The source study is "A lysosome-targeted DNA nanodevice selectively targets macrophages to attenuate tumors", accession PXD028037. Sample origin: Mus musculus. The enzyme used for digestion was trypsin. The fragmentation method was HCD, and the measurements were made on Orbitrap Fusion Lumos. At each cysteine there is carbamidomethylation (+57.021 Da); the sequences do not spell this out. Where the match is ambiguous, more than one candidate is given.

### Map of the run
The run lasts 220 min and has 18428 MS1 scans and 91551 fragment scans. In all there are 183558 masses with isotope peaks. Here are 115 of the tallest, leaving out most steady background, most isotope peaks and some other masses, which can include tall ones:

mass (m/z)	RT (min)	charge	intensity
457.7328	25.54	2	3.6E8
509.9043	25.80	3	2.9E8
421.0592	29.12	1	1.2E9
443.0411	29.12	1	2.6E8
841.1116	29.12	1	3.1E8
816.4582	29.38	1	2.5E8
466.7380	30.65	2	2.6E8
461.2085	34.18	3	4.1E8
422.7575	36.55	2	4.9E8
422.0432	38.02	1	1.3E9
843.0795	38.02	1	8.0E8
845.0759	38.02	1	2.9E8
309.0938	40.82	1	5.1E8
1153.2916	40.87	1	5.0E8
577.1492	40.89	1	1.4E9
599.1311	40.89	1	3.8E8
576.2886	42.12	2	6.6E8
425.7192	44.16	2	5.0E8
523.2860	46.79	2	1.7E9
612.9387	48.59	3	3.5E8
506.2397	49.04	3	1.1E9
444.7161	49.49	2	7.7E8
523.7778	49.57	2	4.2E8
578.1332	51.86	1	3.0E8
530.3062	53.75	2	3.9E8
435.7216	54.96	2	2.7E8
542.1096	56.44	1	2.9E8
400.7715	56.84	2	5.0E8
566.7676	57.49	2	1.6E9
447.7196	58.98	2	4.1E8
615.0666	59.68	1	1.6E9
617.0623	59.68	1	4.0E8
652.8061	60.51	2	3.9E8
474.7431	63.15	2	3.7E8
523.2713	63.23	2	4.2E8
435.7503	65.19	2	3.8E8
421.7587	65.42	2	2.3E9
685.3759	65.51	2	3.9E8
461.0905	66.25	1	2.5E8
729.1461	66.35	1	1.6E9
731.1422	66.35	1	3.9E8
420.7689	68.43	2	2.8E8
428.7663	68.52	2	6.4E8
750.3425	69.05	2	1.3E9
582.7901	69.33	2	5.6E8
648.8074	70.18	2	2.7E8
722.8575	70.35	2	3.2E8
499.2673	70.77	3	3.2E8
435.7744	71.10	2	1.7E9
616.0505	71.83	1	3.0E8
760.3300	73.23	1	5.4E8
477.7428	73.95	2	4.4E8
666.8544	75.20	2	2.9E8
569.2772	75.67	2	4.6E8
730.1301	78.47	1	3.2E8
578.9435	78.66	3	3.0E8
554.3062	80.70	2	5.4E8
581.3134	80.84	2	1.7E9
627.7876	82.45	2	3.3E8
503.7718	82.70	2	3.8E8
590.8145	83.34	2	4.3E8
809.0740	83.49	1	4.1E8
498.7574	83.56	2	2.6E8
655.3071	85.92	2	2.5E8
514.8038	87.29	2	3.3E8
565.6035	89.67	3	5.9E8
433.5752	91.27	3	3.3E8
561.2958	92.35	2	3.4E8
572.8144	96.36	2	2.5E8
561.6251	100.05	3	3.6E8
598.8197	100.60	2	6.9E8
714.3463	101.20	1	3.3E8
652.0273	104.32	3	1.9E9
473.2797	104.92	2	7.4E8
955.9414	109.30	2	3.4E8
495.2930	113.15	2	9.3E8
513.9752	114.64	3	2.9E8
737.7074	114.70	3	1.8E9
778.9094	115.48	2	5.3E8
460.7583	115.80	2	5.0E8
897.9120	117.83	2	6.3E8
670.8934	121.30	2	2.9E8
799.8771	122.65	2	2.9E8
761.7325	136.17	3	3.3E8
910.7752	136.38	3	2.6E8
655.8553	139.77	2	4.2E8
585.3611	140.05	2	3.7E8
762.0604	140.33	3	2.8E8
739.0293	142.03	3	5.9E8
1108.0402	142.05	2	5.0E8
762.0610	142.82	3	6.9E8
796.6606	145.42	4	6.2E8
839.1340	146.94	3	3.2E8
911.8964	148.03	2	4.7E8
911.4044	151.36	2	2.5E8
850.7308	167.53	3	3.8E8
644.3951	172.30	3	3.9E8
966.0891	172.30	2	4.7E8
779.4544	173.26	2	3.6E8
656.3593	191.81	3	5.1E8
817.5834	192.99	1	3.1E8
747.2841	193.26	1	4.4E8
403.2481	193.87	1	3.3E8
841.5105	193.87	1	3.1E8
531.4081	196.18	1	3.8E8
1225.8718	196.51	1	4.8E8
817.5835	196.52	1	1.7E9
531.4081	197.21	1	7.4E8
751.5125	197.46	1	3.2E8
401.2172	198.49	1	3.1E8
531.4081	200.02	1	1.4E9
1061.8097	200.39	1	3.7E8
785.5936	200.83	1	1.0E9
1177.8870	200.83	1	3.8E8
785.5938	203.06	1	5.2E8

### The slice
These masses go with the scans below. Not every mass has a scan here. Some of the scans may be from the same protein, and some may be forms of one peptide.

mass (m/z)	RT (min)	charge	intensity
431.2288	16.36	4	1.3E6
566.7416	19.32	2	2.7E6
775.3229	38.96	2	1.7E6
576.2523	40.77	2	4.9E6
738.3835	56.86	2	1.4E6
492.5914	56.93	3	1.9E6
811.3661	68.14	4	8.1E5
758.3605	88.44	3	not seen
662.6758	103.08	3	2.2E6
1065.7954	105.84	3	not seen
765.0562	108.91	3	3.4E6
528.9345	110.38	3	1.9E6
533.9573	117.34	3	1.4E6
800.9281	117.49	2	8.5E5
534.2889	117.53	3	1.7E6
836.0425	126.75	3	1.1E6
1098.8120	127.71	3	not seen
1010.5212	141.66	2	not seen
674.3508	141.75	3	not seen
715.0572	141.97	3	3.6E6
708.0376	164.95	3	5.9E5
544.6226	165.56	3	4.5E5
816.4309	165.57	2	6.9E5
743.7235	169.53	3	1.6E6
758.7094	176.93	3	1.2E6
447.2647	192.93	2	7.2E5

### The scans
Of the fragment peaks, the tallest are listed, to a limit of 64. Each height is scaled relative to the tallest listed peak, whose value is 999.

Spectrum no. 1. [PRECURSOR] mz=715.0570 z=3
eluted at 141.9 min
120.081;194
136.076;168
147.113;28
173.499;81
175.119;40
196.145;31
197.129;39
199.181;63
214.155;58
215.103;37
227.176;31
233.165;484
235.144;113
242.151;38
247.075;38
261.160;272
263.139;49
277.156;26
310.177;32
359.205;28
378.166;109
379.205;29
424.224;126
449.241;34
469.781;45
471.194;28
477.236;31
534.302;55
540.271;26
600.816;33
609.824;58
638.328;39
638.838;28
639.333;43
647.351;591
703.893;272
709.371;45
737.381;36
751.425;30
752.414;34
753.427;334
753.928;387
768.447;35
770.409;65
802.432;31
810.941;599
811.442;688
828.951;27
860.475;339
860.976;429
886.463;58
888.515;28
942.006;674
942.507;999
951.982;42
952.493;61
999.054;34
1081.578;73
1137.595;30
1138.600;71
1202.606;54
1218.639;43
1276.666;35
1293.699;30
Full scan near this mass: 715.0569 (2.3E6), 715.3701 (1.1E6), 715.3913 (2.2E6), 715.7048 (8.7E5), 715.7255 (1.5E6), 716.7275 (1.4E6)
Assignments: 175.119 is y1 +R, 359.205 is y3 +PS, 768.447 is y7, 469.781 is y9(2+) +AV, 534.302 is y10(2+) +E, 1293.699 is y12 +PE, 647.351 is y12(2+), 703.893 is y13(2+) +L, 753.427 is y14(2+) +V, 810.941 is y15(2+) +D, 860.475 is y16(2+) +V, 942.006 is y17(2+) +Y, 261.160 is b2 +FI, 424.224 is b3 +Y, 737.381 is b6 +VDV, 751.425 is y7-17, 638.838 is y12-17(2+), 802.432 is y15-17(2+), 233.165 is a2, 197.129 is internal-PV, 215.103 is internal-VD, 235.144 is internal-YV-28, 263.139 is internal-YV, 277.156 is internal-IY, 378.166 is internal-YVD, 477.236 is internal-YVDV, 120.081 is F immonium, 136.076 is Y immonium, 753.928 is y14(2+) isotope, 811.442 is y15(2+) isotope, 860.976 is y16(2+) isotope, 942.507 is y17(2+) isotope
Matches:
#1 FIYVDVLPEEAVGPVRPSR (high, 99%)

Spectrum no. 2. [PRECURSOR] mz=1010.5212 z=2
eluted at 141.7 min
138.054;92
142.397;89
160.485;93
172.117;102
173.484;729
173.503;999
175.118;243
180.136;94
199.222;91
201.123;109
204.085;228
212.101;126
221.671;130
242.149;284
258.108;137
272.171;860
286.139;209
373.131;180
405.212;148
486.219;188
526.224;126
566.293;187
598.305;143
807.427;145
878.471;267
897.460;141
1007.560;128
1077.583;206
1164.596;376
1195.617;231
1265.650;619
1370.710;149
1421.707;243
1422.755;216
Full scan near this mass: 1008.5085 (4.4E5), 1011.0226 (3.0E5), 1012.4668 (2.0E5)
Assignments: 175.118 is y1 +R, 566.293 is y4 +YLD, 807.427 is y6 +LQ, 878.471 is y7 +A, 1164.596 is y10 +SAQ, 1265.650 is y11 +T, 242.149 is b2 +LQ, 486.219 is b4 +ED, 286.139 is internal-DLG, 405.212 is internal-LQY
Matches:
#1 LQEDLGVTSAQALQYLDR (high, 99%)

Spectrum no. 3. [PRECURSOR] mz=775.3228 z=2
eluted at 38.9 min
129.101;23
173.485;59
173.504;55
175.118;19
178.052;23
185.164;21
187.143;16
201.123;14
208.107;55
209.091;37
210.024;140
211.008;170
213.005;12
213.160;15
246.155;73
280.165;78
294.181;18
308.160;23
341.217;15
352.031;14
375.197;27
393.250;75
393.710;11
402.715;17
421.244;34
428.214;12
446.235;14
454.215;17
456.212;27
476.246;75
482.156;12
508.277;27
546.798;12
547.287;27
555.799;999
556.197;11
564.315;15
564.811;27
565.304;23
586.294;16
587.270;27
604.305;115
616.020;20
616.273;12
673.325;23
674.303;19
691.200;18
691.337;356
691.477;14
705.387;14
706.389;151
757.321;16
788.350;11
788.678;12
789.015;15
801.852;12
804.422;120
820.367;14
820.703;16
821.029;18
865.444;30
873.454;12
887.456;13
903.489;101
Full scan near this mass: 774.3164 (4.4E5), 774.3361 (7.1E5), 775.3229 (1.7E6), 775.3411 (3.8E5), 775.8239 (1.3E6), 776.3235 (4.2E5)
Assignments: none made
Matches: no peptide assigned

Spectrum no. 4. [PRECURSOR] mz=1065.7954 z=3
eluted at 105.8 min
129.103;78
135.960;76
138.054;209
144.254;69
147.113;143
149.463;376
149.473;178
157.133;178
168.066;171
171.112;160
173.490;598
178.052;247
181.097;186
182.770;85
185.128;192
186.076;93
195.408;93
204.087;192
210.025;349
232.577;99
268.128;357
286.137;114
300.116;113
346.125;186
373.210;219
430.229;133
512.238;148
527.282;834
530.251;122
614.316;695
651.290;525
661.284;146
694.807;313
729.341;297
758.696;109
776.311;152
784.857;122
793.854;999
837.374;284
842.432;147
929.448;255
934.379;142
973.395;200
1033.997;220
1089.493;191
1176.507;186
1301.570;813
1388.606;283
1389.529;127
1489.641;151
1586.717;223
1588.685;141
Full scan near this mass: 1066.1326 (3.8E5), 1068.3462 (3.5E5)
Assignments: 147.113 is y1 +K, 373.210 is y3 +PE, 430.229 is y4 +G, 527.282 is y5 +P, 614.316 is y6 +S, 729.341 is y7 +D, 842.432 is y8 +L, 929.448 is y9 +S, 1089.493 is y10 +C, 1301.570 is y12 +PD, 651.290 is y12(2+), 1388.606 is y13 +S, 694.807 is y13(2+), 1489.641 is y14 +T, 1586.717 is y15 +P, 793.854 is y15(2+), 837.374 is y16(2+) +S, 185.128 is b2 +AL, 530.251 is b5 +SEE, 661.284 is b6 +M, 934.379 is b9 +GDT, 1176.507 is b11 +LE, 129.103 is y1-18, 784.857 is y15-18(2+), 512.238 is b5-18, 157.133 is a2, 268.128 is internal-SPT-18, 286.137 is internal-SPT, 346.125 is internal-SEE
Matches:
#1 ALSEEMGDTLEEGSASPTSPDCSLDSPGPEK picked at isotope +2 (high, 99%)

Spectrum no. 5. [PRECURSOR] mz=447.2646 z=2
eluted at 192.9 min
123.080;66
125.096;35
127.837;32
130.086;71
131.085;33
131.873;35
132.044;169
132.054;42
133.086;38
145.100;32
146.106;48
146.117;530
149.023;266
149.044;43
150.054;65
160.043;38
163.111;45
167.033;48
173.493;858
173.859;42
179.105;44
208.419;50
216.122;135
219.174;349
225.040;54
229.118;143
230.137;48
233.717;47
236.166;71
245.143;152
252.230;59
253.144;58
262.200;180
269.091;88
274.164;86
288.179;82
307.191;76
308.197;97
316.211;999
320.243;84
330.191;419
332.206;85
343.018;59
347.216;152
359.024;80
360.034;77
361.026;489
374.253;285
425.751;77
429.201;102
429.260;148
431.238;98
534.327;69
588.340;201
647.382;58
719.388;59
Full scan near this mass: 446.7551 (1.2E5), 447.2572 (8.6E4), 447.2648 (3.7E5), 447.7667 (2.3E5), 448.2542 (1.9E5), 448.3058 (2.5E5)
Assignments: none made
Matches: none found

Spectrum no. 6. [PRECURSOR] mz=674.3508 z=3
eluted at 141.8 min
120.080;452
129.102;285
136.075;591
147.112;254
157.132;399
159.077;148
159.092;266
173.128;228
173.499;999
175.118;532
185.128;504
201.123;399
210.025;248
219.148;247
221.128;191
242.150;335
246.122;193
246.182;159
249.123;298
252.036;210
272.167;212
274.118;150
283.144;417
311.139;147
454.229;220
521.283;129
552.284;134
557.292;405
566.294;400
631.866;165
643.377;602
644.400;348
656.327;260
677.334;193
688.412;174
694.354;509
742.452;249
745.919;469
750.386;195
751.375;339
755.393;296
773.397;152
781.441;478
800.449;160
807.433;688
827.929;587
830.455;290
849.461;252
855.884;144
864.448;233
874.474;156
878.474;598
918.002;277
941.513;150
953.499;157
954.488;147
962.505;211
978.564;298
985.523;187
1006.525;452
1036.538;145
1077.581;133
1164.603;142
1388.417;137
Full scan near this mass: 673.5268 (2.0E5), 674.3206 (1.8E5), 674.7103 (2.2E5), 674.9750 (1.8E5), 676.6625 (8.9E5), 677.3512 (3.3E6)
Assignments: 175.118 is y1 +R, 566.294 is y4 +YLD, 694.354 is y5 +Q, 807.433 is y6 +L, 878.474 is y7 +A, 1006.525 is y8 +Q, 1077.581 is y9 +A, 1164.603 is y10 +S, 242.150 is b2 +LQ, 656.327 is b6, 755.393 is b7 +V, 136.075 is Y immonium
Matches:
#1 LQEDLGVTSAQALQYLDR picked at isotope +1 (high, 99%)

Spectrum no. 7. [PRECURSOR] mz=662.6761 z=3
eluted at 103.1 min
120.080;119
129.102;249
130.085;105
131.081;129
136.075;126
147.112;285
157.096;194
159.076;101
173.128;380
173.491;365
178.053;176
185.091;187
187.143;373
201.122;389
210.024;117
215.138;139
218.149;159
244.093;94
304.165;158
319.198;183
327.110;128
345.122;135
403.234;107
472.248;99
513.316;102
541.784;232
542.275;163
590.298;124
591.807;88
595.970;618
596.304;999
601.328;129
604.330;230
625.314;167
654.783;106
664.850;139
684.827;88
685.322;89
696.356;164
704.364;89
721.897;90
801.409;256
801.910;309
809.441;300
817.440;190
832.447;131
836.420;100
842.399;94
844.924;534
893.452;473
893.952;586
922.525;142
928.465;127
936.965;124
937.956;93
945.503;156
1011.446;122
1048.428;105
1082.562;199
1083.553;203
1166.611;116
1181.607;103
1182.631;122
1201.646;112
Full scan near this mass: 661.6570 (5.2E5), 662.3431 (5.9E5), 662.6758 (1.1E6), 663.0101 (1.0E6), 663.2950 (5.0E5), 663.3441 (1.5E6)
Assignments: 147.112 is y1 +K, 218.149 is y2 +A, 319.198 is y3 +T, 604.330 is y6 +GEV, 817.440 is y8 +NV, 945.503 is y9 +Q, 1082.562 is y10 +H, 541.784 is y10(2+), 664.850 is y12(2+) +FV, 801.409 is y14(2+) +CL, 844.924 is y15(2+) +S, 893.452 is y16(2+) +P, 595.970 is y16(3+), 936.965 is y17(2+) +S, 201.122 is b2 +IS, 129.102 is y1-18, 130.085 is y1-17, 928.465 is y9-17, 836.420 is y15-17(2+), 173.128 is a2, 327.110 is internal-PSC-18, 345.122 is internal-PSC, 120.080 is F immonium, 596.304 is y16(3+) isotope, 801.910 is y14(2+) isotope, 893.952 is y16(2+) isotope
Matches:
#1 ISPSCLFVHQNVGEVTAK (high, 99%)

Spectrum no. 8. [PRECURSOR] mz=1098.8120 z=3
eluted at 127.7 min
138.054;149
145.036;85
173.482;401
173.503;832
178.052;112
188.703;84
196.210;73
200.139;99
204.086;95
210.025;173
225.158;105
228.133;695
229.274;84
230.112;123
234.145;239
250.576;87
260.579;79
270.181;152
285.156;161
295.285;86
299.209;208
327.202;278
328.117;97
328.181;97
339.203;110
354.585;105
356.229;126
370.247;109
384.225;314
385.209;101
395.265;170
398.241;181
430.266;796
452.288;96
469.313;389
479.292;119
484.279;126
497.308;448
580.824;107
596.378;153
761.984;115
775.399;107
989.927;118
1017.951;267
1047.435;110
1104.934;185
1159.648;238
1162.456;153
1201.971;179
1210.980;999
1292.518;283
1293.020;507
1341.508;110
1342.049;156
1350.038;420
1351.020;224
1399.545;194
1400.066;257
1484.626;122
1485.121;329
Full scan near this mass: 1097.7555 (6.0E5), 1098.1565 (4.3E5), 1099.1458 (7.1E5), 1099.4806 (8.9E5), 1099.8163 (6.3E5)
Assignments: 234.145 is y2 +SK, 430.266 is y4 +PV, 989.927 is y17(2+), 1047.435 is y18(2+) +D, 1104.934 is y19(2+) +D, 1162.456 is y20(2+) +D, 1210.980 is y21(2+) +P, 1292.518 is y22(2+) +Y, 1350.038 is y23(2+) +D, 1399.545 is y24(2+) +V, 1484.626 is y26(2+) +GL, 228.133 is b3 +GGL, 327.202 is b4 +V, 384.225 is b5 +G, 497.308 is b6 +L, 596.378 is b7 +V, 1201.971 is y21-18(2+), 1341.508 is y23-17(2+), 479.292 is b6-18, 200.139 is a3, 299.209 is a4, 356.229 is a5, 469.313 is a6, 270.181 is internal-GLV, 328.117 is internal-PDD, 385.209 is internal-GLVD, 1293.020 is y22(2+) isotope, 1485.121 is y26(2+) isotope
Matches:
#1 GGLVGLVDYPDDDEDDDEDEDKEDTLPVSK (fairly high, 90%)

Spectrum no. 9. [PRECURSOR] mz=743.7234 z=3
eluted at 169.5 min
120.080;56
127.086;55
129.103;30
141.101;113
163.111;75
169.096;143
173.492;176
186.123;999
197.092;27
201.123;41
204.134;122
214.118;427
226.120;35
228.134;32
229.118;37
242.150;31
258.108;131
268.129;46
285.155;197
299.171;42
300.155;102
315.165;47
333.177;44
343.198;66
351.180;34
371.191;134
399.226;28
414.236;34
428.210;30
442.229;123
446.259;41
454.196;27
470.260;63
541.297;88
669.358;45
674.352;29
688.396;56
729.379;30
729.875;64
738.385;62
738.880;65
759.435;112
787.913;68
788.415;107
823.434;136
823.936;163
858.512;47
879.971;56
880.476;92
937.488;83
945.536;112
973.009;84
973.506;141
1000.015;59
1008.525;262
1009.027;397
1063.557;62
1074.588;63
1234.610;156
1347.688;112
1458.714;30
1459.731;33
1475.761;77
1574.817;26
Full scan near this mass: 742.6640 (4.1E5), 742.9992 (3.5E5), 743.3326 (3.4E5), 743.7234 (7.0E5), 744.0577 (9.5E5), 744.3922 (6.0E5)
Assignments: 204.134 is y2 +GK, 333.177 is y3 +E, 446.259 is y4 +L, 688.396 is y6 +NK, 759.435 is y7 +A, 858.512 is y8 +V, 945.536 is y9 +S, 1074.588 is y10 +E, 1234.610 is y11 +C, 1347.688 is y12 +L, 674.352 is y12(2+), 1475.761 is y13 +Q, 738.385 is y13(2+), 1574.817 is y14 +V, 787.913 is y14(2+), 823.434 is y15(2+) +A, 879.971 is y16(2+) +I, 937.488 is y17(2+) +D, 973.009 is y18(2+) +A, 1008.525 is y19(2+) +A, 214.118 is b2 +NV, 285.155 is b3 +A, 129.103 is y1-18, 315.165 is y3-18, 1458.714 is y13-17, 729.379 is y13-18(2+), 729.875 is y13-17(2+), 1000.015 is y19-17(2+), 197.092 is b2-17, 268.129 is b3-17, 454.196 is b5-17, 186.123 is a2, 201.123 is internal-DI-28, 228.134 is internal-VQ, 229.118 is internal-DI, 242.150 is internal-QL, 258.108 is internal-AAD, 299.171 is internal-AVQ, 300.155 is internal-ADI, 371.191 is internal-AADI, 399.226 is internal-DIAV, 738.880 is y13(2+) isotope, 788.415 is y14(2+) isotope, 823.936 is y15(2+) isotope, 880.476 is y16(2+) isotope, 973.506 is y18(2+) isotope, 1009.027 is y19(2+) isotope
Matches:
#1 NVAADIAVQLCESVANKLEGK (high, 99%)

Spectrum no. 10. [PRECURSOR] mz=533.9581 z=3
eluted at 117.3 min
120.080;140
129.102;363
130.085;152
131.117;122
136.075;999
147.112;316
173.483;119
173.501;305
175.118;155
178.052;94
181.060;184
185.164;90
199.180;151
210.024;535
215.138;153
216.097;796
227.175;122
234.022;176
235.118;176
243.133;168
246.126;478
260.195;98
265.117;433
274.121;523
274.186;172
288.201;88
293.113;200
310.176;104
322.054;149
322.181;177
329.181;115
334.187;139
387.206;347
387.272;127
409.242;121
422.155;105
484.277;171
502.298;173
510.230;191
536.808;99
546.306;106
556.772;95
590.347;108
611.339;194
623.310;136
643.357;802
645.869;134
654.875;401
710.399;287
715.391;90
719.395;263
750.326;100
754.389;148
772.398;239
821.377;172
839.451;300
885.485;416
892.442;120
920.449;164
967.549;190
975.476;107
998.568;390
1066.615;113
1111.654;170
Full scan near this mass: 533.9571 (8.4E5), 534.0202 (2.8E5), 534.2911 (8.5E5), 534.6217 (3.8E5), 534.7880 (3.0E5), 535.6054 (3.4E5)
Assignments: 147.112 is y1 +K, 310.176 is y2 +Y, 409.242 is y3 +V, 546.306 is y4 +H, 643.357 is y5 +P, 322.181 is y5(2+), 772.398 is y6 +E, 885.485 is y7 +L, 998.568 is y8 +L, 1111.654 is y9 +I, 216.097 is b2 +SQ, 329.181 is b3 +L, 715.391 is b6 +CIL, 129.102 is y1-18, 130.085 is y1-17, 754.389 is y6-18, 334.187 is internal-PHV, 387.206 is internal-LCI, 136.075 is Y immonium
Matches:
#1 SQLCILLEPHVYK (high, 99%)

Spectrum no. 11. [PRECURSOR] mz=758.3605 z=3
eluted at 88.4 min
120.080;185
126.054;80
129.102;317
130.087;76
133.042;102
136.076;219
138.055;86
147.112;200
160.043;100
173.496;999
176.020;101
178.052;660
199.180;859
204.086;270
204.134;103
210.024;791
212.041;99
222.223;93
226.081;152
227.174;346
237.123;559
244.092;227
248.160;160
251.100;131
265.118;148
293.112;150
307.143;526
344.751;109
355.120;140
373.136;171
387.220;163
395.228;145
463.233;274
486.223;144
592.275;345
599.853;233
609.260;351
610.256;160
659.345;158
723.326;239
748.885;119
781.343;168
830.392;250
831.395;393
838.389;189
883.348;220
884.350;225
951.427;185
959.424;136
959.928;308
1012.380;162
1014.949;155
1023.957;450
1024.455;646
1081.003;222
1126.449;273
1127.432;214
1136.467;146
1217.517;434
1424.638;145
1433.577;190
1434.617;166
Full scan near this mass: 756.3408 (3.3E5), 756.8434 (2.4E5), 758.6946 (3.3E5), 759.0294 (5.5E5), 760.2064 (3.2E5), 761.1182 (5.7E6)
Assignments: 147.112 is y1 +K, 248.160 is y2 +T, 395.228 is y3 +F, 659.345 is y5 +YT, 831.395 is y7 +GD, 1217.517 is y10 +PCE, 609.260 is y10(2+), 1433.577 is y12 +SE, 781.343 is y13(2+) +K, 959.424 is y16(2+) +NEL, 1023.957 is y17(2+) +E, 227.174 is b2 +II, 129.102 is y1-18, 130.087 is y1-17, 1014.949 is y17-18(2+), 199.180 is a2, 373.136 is internal-ENE, 120.080 is F immonium, 133.042 is C(cam) immonium, 136.076 is Y immonium, 959.928 is y16(2+) isotope, 1024.455 is y17(2+) isotope
Matches:
#1 IIENELKSEPCEGDYTFTK (high, 99%)

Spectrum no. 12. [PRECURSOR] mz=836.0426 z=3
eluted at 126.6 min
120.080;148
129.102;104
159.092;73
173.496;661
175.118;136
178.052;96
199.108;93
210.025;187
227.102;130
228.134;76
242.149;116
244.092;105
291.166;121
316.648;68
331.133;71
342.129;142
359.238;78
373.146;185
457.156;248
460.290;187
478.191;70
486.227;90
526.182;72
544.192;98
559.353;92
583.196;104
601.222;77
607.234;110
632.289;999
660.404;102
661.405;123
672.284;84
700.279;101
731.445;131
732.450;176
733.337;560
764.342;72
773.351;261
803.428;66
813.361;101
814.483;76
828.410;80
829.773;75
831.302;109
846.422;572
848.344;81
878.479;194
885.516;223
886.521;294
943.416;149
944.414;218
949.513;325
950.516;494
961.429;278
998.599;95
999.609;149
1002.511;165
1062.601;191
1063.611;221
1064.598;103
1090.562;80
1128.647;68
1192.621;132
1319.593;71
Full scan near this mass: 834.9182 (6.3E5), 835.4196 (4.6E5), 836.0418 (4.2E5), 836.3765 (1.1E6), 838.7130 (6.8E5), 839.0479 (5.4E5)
Assignments: 291.166 is y3 +SGK, 632.289 is y6 +PED, 316.648 is y6(2+), 733.337 is y7 +T, 846.422 is y8 +L, 1002.511 is y10 +GV, 1319.593 is y13 +DDS, 773.351 is y15(2+) +PE, 848.344 is b7, 961.429 is b8 +I, 129.102 is y1-18, 828.410 is y8-18, 764.342 is y15-18(2+), 943.416 is b8-18, 342.129 is internal-PED, 457.156 is internal-PEDD, 544.192 is internal-PEDDS, 120.080 is F immonium
Matches:
#1 EFNLDDNIPEDDSGVLTPEDSGK (fairly high, 90%)
Probable second peptide in the scan: FSNEEIAM[+15.9949]ATVTALR (2+, m/z 834.92): 175.118 is y1, 359.238 is y3, 460.290 is y4, 478.191 is b4, 559.353 is y5, 607.234 is b5, 660.404 is y6, 731.445 is y7, 878.479 is y8, 949.513 is y9, 1062.601 is y10

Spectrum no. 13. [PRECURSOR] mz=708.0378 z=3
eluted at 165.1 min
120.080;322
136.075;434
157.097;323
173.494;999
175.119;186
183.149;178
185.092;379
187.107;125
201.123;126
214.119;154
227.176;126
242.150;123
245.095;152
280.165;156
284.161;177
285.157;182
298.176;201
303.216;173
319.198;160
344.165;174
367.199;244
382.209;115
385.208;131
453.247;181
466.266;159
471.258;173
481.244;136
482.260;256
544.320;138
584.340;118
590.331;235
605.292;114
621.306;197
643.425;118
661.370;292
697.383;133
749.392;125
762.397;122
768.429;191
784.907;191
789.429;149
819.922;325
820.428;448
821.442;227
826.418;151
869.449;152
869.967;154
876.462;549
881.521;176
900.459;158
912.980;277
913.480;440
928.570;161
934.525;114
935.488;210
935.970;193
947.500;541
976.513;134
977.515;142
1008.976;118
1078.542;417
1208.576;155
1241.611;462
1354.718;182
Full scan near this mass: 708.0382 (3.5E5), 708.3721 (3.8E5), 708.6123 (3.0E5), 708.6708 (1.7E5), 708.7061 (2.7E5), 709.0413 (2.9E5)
Assignments: 175.119 is y1 +R, 303.216 is y2 +K, 590.331 is y5 +SAE, 661.370 is y6 +A, 789.429 is y7 +Q, 876.462 is y8 +S, 947.500 is y9 +A, 1078.542 is y10 +M, 1241.611 is y11 +Y, 621.306 is y11(2+), 819.922 is y16(2+), 869.449 is y17(2+) +V, 912.980 is y18(2+) +S, 185.092 is b2 +SP, 298.176 is b3 +I, 385.208 is b4 +S, 697.383 is b8, 768.429 is b9 +A, 881.521 is b10 +I, 280.165 is b3-18, 367.199 is b4-18, 466.266 is b5-18, 157.097 is a2, 201.123 is internal-IS, 214.119 is internal-AAA, 242.150 is internal-VAA, 285.157 is internal-AAAA, 136.075 is Y immonium, 820.428 is y16(2+) isotope, 913.480 is y18(2+) isotope
Matches:
#1 SPISVAAAAIYMASQASAEKR (high, 99%)

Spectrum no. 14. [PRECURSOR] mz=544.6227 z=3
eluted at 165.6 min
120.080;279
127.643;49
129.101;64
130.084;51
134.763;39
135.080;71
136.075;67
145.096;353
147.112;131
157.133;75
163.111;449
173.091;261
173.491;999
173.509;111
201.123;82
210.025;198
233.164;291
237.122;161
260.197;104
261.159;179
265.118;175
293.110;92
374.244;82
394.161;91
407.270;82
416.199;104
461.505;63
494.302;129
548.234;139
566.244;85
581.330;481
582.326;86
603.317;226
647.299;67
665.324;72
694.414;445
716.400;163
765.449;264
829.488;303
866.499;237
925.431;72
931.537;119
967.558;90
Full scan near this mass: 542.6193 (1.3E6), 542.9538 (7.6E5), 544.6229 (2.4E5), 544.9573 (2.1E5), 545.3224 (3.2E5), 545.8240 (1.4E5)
Assignments: 147.112 is y1 +K, 260.197 is y2 +L, 407.270 is y3 +F, 494.302 is y4 +S, 581.330 is y5 +S, 694.414 is y6 +L, 765.449 is y7 +A, 866.499 is y8 +T, 967.558 is y9 +T, 173.091 is b2 +TA, 566.244 is b5 +TYE, 665.324 is b6 +V, 129.101 is y1-18, 130.084 is y1-17, 548.234 is b5-18, 647.299 is b6-18, 145.096 is a2, 201.123 is internal-VT, 237.122 is internal-TY-28, 265.118 is internal-TY, 394.161 is internal-TYE, 120.080 is F immonium, 136.075 is Y immonium
Matches:
#1 TATYEVTTALSSFLK (high, 99%)
Probable second peptide in the scan: FLILPDMLK (2+, m/z 545.32): 261.159 is b2, 374.244 is b3, 603.317 is y5, 716.400 is y6, 829.488 is y7

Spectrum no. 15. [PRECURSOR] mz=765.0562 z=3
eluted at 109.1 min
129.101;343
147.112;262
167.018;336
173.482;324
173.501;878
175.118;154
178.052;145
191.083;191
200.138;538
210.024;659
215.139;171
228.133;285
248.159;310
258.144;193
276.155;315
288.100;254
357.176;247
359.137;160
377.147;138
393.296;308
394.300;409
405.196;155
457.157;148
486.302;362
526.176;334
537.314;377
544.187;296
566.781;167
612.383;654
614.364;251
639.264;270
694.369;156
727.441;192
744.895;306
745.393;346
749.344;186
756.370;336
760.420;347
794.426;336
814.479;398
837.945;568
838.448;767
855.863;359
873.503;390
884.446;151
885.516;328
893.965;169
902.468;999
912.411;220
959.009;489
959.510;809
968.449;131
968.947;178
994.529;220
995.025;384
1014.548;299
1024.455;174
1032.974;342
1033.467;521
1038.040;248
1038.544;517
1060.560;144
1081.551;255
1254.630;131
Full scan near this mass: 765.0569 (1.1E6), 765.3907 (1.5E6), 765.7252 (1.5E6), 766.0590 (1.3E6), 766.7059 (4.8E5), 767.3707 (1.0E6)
Assignments: 147.112 is y1 +K, 248.159 is y2 +T, 694.369 is y12(2+), 744.895 is y13(2+) +T, 794.426 is y14(2+) +V, 837.945 is y15(2+) +S, 902.468 is y16(2+) +E, 959.009 is y17(2+) +L, 994.529 is y18(2+) +A, 1038.040 is y19(2+) +S, 1081.551 is y20(2+) +S, 377.147 is b4, 129.101 is y1-18, 893.965 is y16-17(2+), 288.100 is b3-18, 359.137 is b4-18, 191.083 is a2, 745.393 is y13(2+) isotope, 838.448 is y15(2+) isotope, 959.510 is y17(2+) isotope, 995.025 is y18(2+) isotope, 1038.544 is y19(2+) isotope
Matches:
#1 MSSALESVTVNNRPLEMSVTK (high, 99%)

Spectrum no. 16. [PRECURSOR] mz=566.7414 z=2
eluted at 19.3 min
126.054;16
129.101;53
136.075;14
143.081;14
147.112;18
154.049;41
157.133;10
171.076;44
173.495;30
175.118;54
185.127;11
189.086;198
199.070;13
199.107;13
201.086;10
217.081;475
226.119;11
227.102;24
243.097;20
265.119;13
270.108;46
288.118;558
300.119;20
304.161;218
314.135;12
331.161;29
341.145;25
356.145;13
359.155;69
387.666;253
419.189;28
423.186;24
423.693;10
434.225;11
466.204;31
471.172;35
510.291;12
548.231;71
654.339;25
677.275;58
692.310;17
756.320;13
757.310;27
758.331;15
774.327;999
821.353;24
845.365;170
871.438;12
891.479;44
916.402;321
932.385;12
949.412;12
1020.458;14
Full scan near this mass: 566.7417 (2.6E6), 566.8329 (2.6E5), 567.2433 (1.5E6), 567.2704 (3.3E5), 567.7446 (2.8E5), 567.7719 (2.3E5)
Assignments: 175.118 is y1 +R, 304.161 is y2 +E, 419.189 is y3 +D, 548.231 is y4 +E, 677.275 is y5 +E, 774.327 is y6 +P, 387.666 is y6(2+), 845.365 is y7 +A, 423.186 is y7(2+), 916.402 is y8 +A, 217.081 is b2 +SE, 288.118 is b3 +A, 359.155 is b4 +A, 756.320 is y6-18, 199.070 is b2-18, 270.108 is b3-18, 341.145 is b4-18, 189.086 is a2, 331.161 is a4, 143.081 is internal-AA, 199.107 is internal-PE-28, 201.086 is internal-EA, 227.102 is internal-PE, 356.145 is internal-PEE, 471.172 is internal-PEED
Matches:
#1 SEAAPEEDER (high, 99%)

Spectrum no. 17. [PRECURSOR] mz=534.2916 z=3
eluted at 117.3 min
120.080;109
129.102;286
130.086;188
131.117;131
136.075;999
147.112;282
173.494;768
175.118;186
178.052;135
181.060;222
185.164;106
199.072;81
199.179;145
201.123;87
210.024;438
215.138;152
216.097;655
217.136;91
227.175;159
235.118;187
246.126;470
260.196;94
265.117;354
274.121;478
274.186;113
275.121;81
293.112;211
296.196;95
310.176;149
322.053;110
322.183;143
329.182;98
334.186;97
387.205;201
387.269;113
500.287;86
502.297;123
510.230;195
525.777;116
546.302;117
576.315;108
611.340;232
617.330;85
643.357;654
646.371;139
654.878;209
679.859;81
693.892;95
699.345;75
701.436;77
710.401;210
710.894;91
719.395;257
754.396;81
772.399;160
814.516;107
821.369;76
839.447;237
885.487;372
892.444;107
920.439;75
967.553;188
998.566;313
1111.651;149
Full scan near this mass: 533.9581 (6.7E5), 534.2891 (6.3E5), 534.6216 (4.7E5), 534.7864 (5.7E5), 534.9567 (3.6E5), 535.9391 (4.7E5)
Assignments: 147.112 is y1 +K, 310.176 is y2 +Y, 546.302 is y4 +HV, 643.357 is y5 +P, 322.183 is y5(2+), 772.399 is y6 +E, 885.487 is y7 +L, 998.566 is y8 +L, 1111.651 is y9 +I, 216.097 is b2 +SQ, 329.182 is b3 +L, 129.102 is y1-18, 130.086 is y1-17, 199.072 is b2-17, 334.186 is internal-PHV, 387.205 is internal-LCI, 500.287 is internal-LCIL, 136.075 is Y immonium
Matches:
#1 SQLCILLEPHVYK picked at isotope +1 (high, 99%)

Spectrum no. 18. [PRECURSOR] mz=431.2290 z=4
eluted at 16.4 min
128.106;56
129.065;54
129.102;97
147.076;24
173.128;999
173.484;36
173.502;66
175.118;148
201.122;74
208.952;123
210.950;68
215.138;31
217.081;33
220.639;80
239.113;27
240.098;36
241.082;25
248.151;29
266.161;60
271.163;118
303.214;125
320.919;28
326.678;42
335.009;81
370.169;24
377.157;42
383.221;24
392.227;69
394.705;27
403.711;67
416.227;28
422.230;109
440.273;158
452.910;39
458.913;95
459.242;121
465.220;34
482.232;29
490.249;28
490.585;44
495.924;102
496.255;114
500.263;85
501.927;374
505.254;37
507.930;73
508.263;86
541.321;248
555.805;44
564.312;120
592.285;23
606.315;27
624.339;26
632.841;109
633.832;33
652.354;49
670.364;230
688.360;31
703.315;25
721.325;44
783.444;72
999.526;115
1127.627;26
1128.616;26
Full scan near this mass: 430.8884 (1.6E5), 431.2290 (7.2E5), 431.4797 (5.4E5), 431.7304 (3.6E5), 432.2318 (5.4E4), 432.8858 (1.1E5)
Assignments: 175.118 is y1 +R, 303.214 is y2 +K, 440.273 is y3 +H, 220.639 is y3(2+), 541.321 is y4 +T, 271.163 is y4(2+), 670.364 is y5 +E, 783.444 is y6 +I, 392.227 is y6(2+), 999.526 is y8 +SE, 500.263 is y8(2+), 564.312 is y9(2+) +K, 632.841 is y10(2+) +H, 422.230 is y10(3+), 507.930 is y12(3+) +EQ, 201.122 is b2 +SI, 652.354 is y5-18, 326.678 is y5-18(2+), 383.221 is y6-18(2+), 688.360 is y11-17(2+), 173.128 is a2, 217.081 is internal-SE, 239.113 is internal-TH, 266.161 is internal-HK, 482.232 is internal-HKSE, 496.255 is internal-ETHK, 508.263 is y12(3+) isotope
Matches:
#1 SIEQHKSEIETHKR (high, 99%)

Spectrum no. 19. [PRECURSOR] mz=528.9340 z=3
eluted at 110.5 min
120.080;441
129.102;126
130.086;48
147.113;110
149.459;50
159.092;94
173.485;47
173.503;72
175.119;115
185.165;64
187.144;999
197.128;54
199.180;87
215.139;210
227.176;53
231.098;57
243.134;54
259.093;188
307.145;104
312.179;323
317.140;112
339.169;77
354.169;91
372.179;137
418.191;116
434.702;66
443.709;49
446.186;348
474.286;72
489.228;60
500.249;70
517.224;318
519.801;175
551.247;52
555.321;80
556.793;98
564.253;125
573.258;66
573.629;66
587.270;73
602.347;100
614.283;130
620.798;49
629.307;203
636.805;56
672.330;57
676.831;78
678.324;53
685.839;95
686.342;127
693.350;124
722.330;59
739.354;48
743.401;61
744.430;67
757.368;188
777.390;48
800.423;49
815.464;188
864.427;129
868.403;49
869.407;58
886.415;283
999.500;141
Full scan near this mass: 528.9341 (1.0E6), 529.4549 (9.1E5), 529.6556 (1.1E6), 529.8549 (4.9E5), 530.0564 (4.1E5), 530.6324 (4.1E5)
Assignments: 175.119 is y1 +R, 312.179 is y2 +H, 629.307 is y5 +TTD, 757.368 is y6 +Q, 886.415 is y7 +E, 443.709 is y7(2+), 999.500 is y8 +L, 500.249 is y8(2+), 556.793 is y9(2+) +L, 685.839 is y11(2+) +EE, 215.139 is b2 +TI, 739.354 is y6-18, 868.403 is y7-18, 434.702 is y7-18(2+), 676.831 is y11-18(2+), 197.128 is b2-18, 187.144 is a2, 354.169 is internal-IEE-18, 372.179 is internal-IEE, 686.342 is y11(2+) isotope
Matches:
#1 TIEELLEQTTDHR (high, 99%)

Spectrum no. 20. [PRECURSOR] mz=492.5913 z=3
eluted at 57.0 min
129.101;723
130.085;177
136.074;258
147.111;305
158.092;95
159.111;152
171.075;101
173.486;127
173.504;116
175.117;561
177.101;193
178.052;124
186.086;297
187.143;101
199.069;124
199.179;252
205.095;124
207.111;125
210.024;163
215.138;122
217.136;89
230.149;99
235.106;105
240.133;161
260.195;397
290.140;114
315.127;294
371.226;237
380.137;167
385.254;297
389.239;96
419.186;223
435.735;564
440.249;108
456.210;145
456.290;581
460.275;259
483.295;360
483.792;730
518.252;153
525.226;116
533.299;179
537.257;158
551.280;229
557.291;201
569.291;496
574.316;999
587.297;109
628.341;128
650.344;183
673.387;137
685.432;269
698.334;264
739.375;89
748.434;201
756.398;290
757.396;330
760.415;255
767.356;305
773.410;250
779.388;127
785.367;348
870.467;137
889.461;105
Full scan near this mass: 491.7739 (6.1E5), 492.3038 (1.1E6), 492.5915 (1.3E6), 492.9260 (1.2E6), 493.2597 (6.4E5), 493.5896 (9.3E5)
Assignments: 147.111 is y1 +K, 260.195 is y2 +L, 389.239 is y3 +E, 460.275 is y4 +A, 574.316 is y5 +N, 673.387 is y6 +V, 760.415 is y7 +S, 889.461 is y8 +E, 587.297 is b5, 129.101 is y1-18, 130.085 is y1-17, 371.226 is y3-18, 557.291 is y5-17, 199.069 is b2-18, 456.210 is b4-18, 569.291 is b5-18, 698.334 is b6-18, 785.367 is b7-18, 315.127 is internal-NAE
Matches:
#1 ESEKLESVNAELK (high, 99%)

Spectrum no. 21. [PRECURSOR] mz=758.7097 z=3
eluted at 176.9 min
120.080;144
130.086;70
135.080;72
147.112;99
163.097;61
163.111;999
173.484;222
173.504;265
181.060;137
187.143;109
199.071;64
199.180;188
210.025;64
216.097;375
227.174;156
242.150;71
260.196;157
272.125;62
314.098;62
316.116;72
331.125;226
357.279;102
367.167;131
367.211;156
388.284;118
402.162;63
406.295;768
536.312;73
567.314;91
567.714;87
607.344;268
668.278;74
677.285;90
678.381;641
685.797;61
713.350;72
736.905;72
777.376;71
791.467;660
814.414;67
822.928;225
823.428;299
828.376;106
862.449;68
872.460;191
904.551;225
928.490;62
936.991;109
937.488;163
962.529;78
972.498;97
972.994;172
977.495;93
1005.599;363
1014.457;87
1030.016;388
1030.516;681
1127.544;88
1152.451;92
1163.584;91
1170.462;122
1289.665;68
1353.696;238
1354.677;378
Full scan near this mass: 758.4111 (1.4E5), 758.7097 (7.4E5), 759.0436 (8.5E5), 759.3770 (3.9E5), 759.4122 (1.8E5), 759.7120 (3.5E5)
Assignments: 147.112 is y1 +K, 260.196 is y2 +L, 536.312 is y4 +EF, 607.344 is y5 +A, 678.381 is y6 +A, 791.467 is y7 +L, 904.551 is y8 +L, 1005.599 is y9 +T, 822.928 is y16(2+), 872.460 is y17(2+) +V, 936.991 is y18(2+) +E, 972.498 is y19(2+) +A, 1030.016 is y20(2+) +D, 216.097 is b2 +SQ, 331.125 is b3 +D, 402.162 is b4 +A, 1170.462 is b12, 130.086 is y1-17, 814.414 is y16-17(2+), 199.071 is b2-17, 314.098 is b3-17, 1152.451 is b12-18, 199.180 is internal-LL-28, 227.174 is internal-LL, 272.125 is internal-AAE, 316.116 is internal-DAE, 120.080 is F immonium, 823.428 is y16(2+) isotope, 937.488 is y18(2+) isotope, 972.994 is y19(2+) isotope, 1030.516 is y20(2+) isotope
Matches:
#1 SQDAEVGDGTTSVTLLAAEFLK and a sodium ion in place of a proton (+21.982 Da), position not fixed by the fragments (fairly high, 90%)

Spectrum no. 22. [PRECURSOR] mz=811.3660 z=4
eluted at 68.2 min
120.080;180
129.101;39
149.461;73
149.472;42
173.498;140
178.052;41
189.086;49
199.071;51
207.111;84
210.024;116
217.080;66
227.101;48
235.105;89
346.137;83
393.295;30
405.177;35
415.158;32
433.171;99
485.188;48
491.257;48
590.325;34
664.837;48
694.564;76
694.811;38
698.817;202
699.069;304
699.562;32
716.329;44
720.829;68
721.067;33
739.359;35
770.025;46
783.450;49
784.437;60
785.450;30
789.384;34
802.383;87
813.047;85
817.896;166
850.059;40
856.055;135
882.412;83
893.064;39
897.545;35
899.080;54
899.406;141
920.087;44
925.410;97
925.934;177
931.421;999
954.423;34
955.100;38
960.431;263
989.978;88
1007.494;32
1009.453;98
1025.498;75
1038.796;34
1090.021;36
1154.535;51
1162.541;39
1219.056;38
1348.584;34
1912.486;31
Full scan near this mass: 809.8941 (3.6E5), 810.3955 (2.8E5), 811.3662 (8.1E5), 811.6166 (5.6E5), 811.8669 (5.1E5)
Assignments: 491.257 is y5, 590.325 is y6 +V, 1162.541 is y12, 789.384 is y16(2+), 817.896 is y17(2+) +G, 882.412 is y18(2+) +E, 925.934 is y19(2+) +S, 989.978 is y20(2+) +K, 1025.498 is y21(2+) +A, 1090.021 is y22(2+) +E, 1154.535 is y23(2+) +E, 770.025 is y23(3+), 1219.056 is y24(2+) +E, 813.047 is y24(3+), 856.055 is y25(3+) +E, 899.080 is y26(3+) +E, 931.421 is y27(3+) +P, 960.431 is y28(3+) +S, 1009.453 is y29(3+) +F, 217.080 is b2 +ES, 199.071 is b2-18, 346.137 is b3-18, 433.171 is b4-18, 189.086 is a2, 207.111 is internal-SF-28, 227.101 is internal-PE, 235.105 is internal-SF, 485.188 is internal-PEEE, 120.080 is F immonium, 899.406 is y26(3+) isotope
Matches:
#1 ESFSPEEEEEAKSEGTSARPGSEAMVASSAR (high, 99%)

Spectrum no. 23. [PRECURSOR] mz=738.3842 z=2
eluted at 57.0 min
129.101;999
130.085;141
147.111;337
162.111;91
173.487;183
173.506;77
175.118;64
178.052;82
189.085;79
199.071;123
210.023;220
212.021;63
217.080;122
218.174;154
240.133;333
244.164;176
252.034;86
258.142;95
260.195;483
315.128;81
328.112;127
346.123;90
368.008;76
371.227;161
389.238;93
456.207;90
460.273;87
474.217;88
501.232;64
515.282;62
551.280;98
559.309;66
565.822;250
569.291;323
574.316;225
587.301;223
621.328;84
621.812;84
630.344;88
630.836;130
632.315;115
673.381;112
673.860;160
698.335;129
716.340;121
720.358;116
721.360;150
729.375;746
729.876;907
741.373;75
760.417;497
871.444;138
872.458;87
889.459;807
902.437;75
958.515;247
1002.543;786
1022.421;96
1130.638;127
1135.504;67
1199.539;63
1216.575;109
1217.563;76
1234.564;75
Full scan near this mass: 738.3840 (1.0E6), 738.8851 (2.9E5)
Same neutral mass as scan 20, in a different charge state and at about the same time. The peaks in common include that scan's y1, y2, y3, y4, y5, y6, y7 and y8.
Assignments: 147.111 is y1 +K, 260.195 is y2 +L, 389.238 is y3 +E, 460.273 is y4 +A, 574.316 is y5 +N, 673.381 is y6 +V, 760.417 is y7 +S, 889.459 is y8 +E, 1002.543 is y9 +L, 1130.638 is y10 +K, 565.822 is y10(2+), 630.344 is y11(2+) +E, 673.860 is y12(2+) +S, 217.080 is b2 +ES, 346.123 is b3 +E, 474.217 is b4 +K, 587.301 is b5 +L, 716.340 is b6 +E, 902.437 is b8 +SV, 1216.575 is b11 +NAE, 129.101 is y1-18, 130.085 is y1-17, 371.227 is y3-18, 871.444 is y8-18, 199.071 is b2-18, 328.112 is b3-18, 456.207 is b4-18, 569.291 is b5-18, 698.335 is b6-18, 1199.539 is b11-17, 189.085 is a2, 559.309 is a5, 729.375 is parent-18(2+), 240.133 is internal-EK-18, 258.142 is internal-EK, 315.128 is internal-NAE, 729.876 is parent-18(2+) isotope
Matches:
#1 ESEKLESVNAELK (high, 99%)

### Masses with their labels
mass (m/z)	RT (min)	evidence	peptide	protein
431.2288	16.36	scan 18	SIEQHKSEIETHKR	Gvin1
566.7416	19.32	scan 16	SEAAPEEDER	Atf3
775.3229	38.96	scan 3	unlabelled	-
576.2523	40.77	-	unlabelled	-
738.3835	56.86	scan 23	ESEKLESVNAELK	Atf3
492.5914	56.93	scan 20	ESEKLESVNAELK	Atf3
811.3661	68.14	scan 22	ESFSPEEEEEAKSEGTSARPGSEAMVASSAR	Ahnak2
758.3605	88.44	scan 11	IIENELKSEPCEGDYTFTK	Gvin1
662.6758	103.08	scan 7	ISPSCLFVHQNVGEVTAK	Gvin1
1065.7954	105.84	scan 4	ALSEEMGDTLEEGSASPTSPDCSLDSPGPEK picked at isotope +2	Sash3
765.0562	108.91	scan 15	MSSALESVTVNNRPLEMSVTK	Atf3
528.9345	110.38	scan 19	TIEELLEQTTDHR	Gvin1
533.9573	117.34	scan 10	SQLCILLEPHVYK	Gvin1
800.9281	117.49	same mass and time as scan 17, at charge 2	SQLCILLEPHVYK picked at isotope +1	Gvin1
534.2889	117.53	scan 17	SQLCILLEPHVYK picked at isotope +1	Gvin1
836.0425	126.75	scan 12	EFNLDDNIPEDDSGVLTPEDSGK	Sash3
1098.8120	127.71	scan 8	GGLVGLVDYPDDDEDDDEDEDKEDTLPVSK	Ppp4r3a
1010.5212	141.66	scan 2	LQEDLGVTSAQALQYLDR	Gvin1
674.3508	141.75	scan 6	LQEDLGVTSAQALQYLDR picked at isotope +1	Gvin1
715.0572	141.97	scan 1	FIYVDVLPEEAVGPVRPSR	Sash3
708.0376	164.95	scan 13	SPISVAAAAIYMASQASAEKR	Gtf2b
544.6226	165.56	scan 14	TATYEVTTALSSFLK	Gvin1
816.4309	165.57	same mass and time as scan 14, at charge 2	TATYEVTTALSSFLK	Gvin1
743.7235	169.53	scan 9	NVAADIAVQLCESVANKLEGK	Srpra
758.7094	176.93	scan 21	SQDAEVGDGTTSVTLLAAEFLK plus a sodium ion in place of a proton (+21.982 Da), site not determined	Cct7
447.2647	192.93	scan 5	unlabelled	-

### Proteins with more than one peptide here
- Scans 1, 4 and 12: 3 peptides of SAM and SH3 domain-containing protein 3 (Sash3, Q8K352). These scans cover residues 45-67, 95-125 and 226-244 of its 380 residues.
- Scans 2, 6, 7, 10, 11, 14, 17, 18 and 19: 7 peptides of Interferon-induced very large GTPase 1 (Gvin1, Q80SU7). These scans cover residues 39-56, 323-335, 598-610, 672-686, 1305-1318, 1610-1627 and 2013-2031 of its 2427 residues.
- Scans 15, 16, 20 and 23: 3 peptides of Cyclic AMP-dependent transcription factor ATF-3 (Atf3, Q60765). These scans cover residues 58-88 and 117-129 of its 181 residues.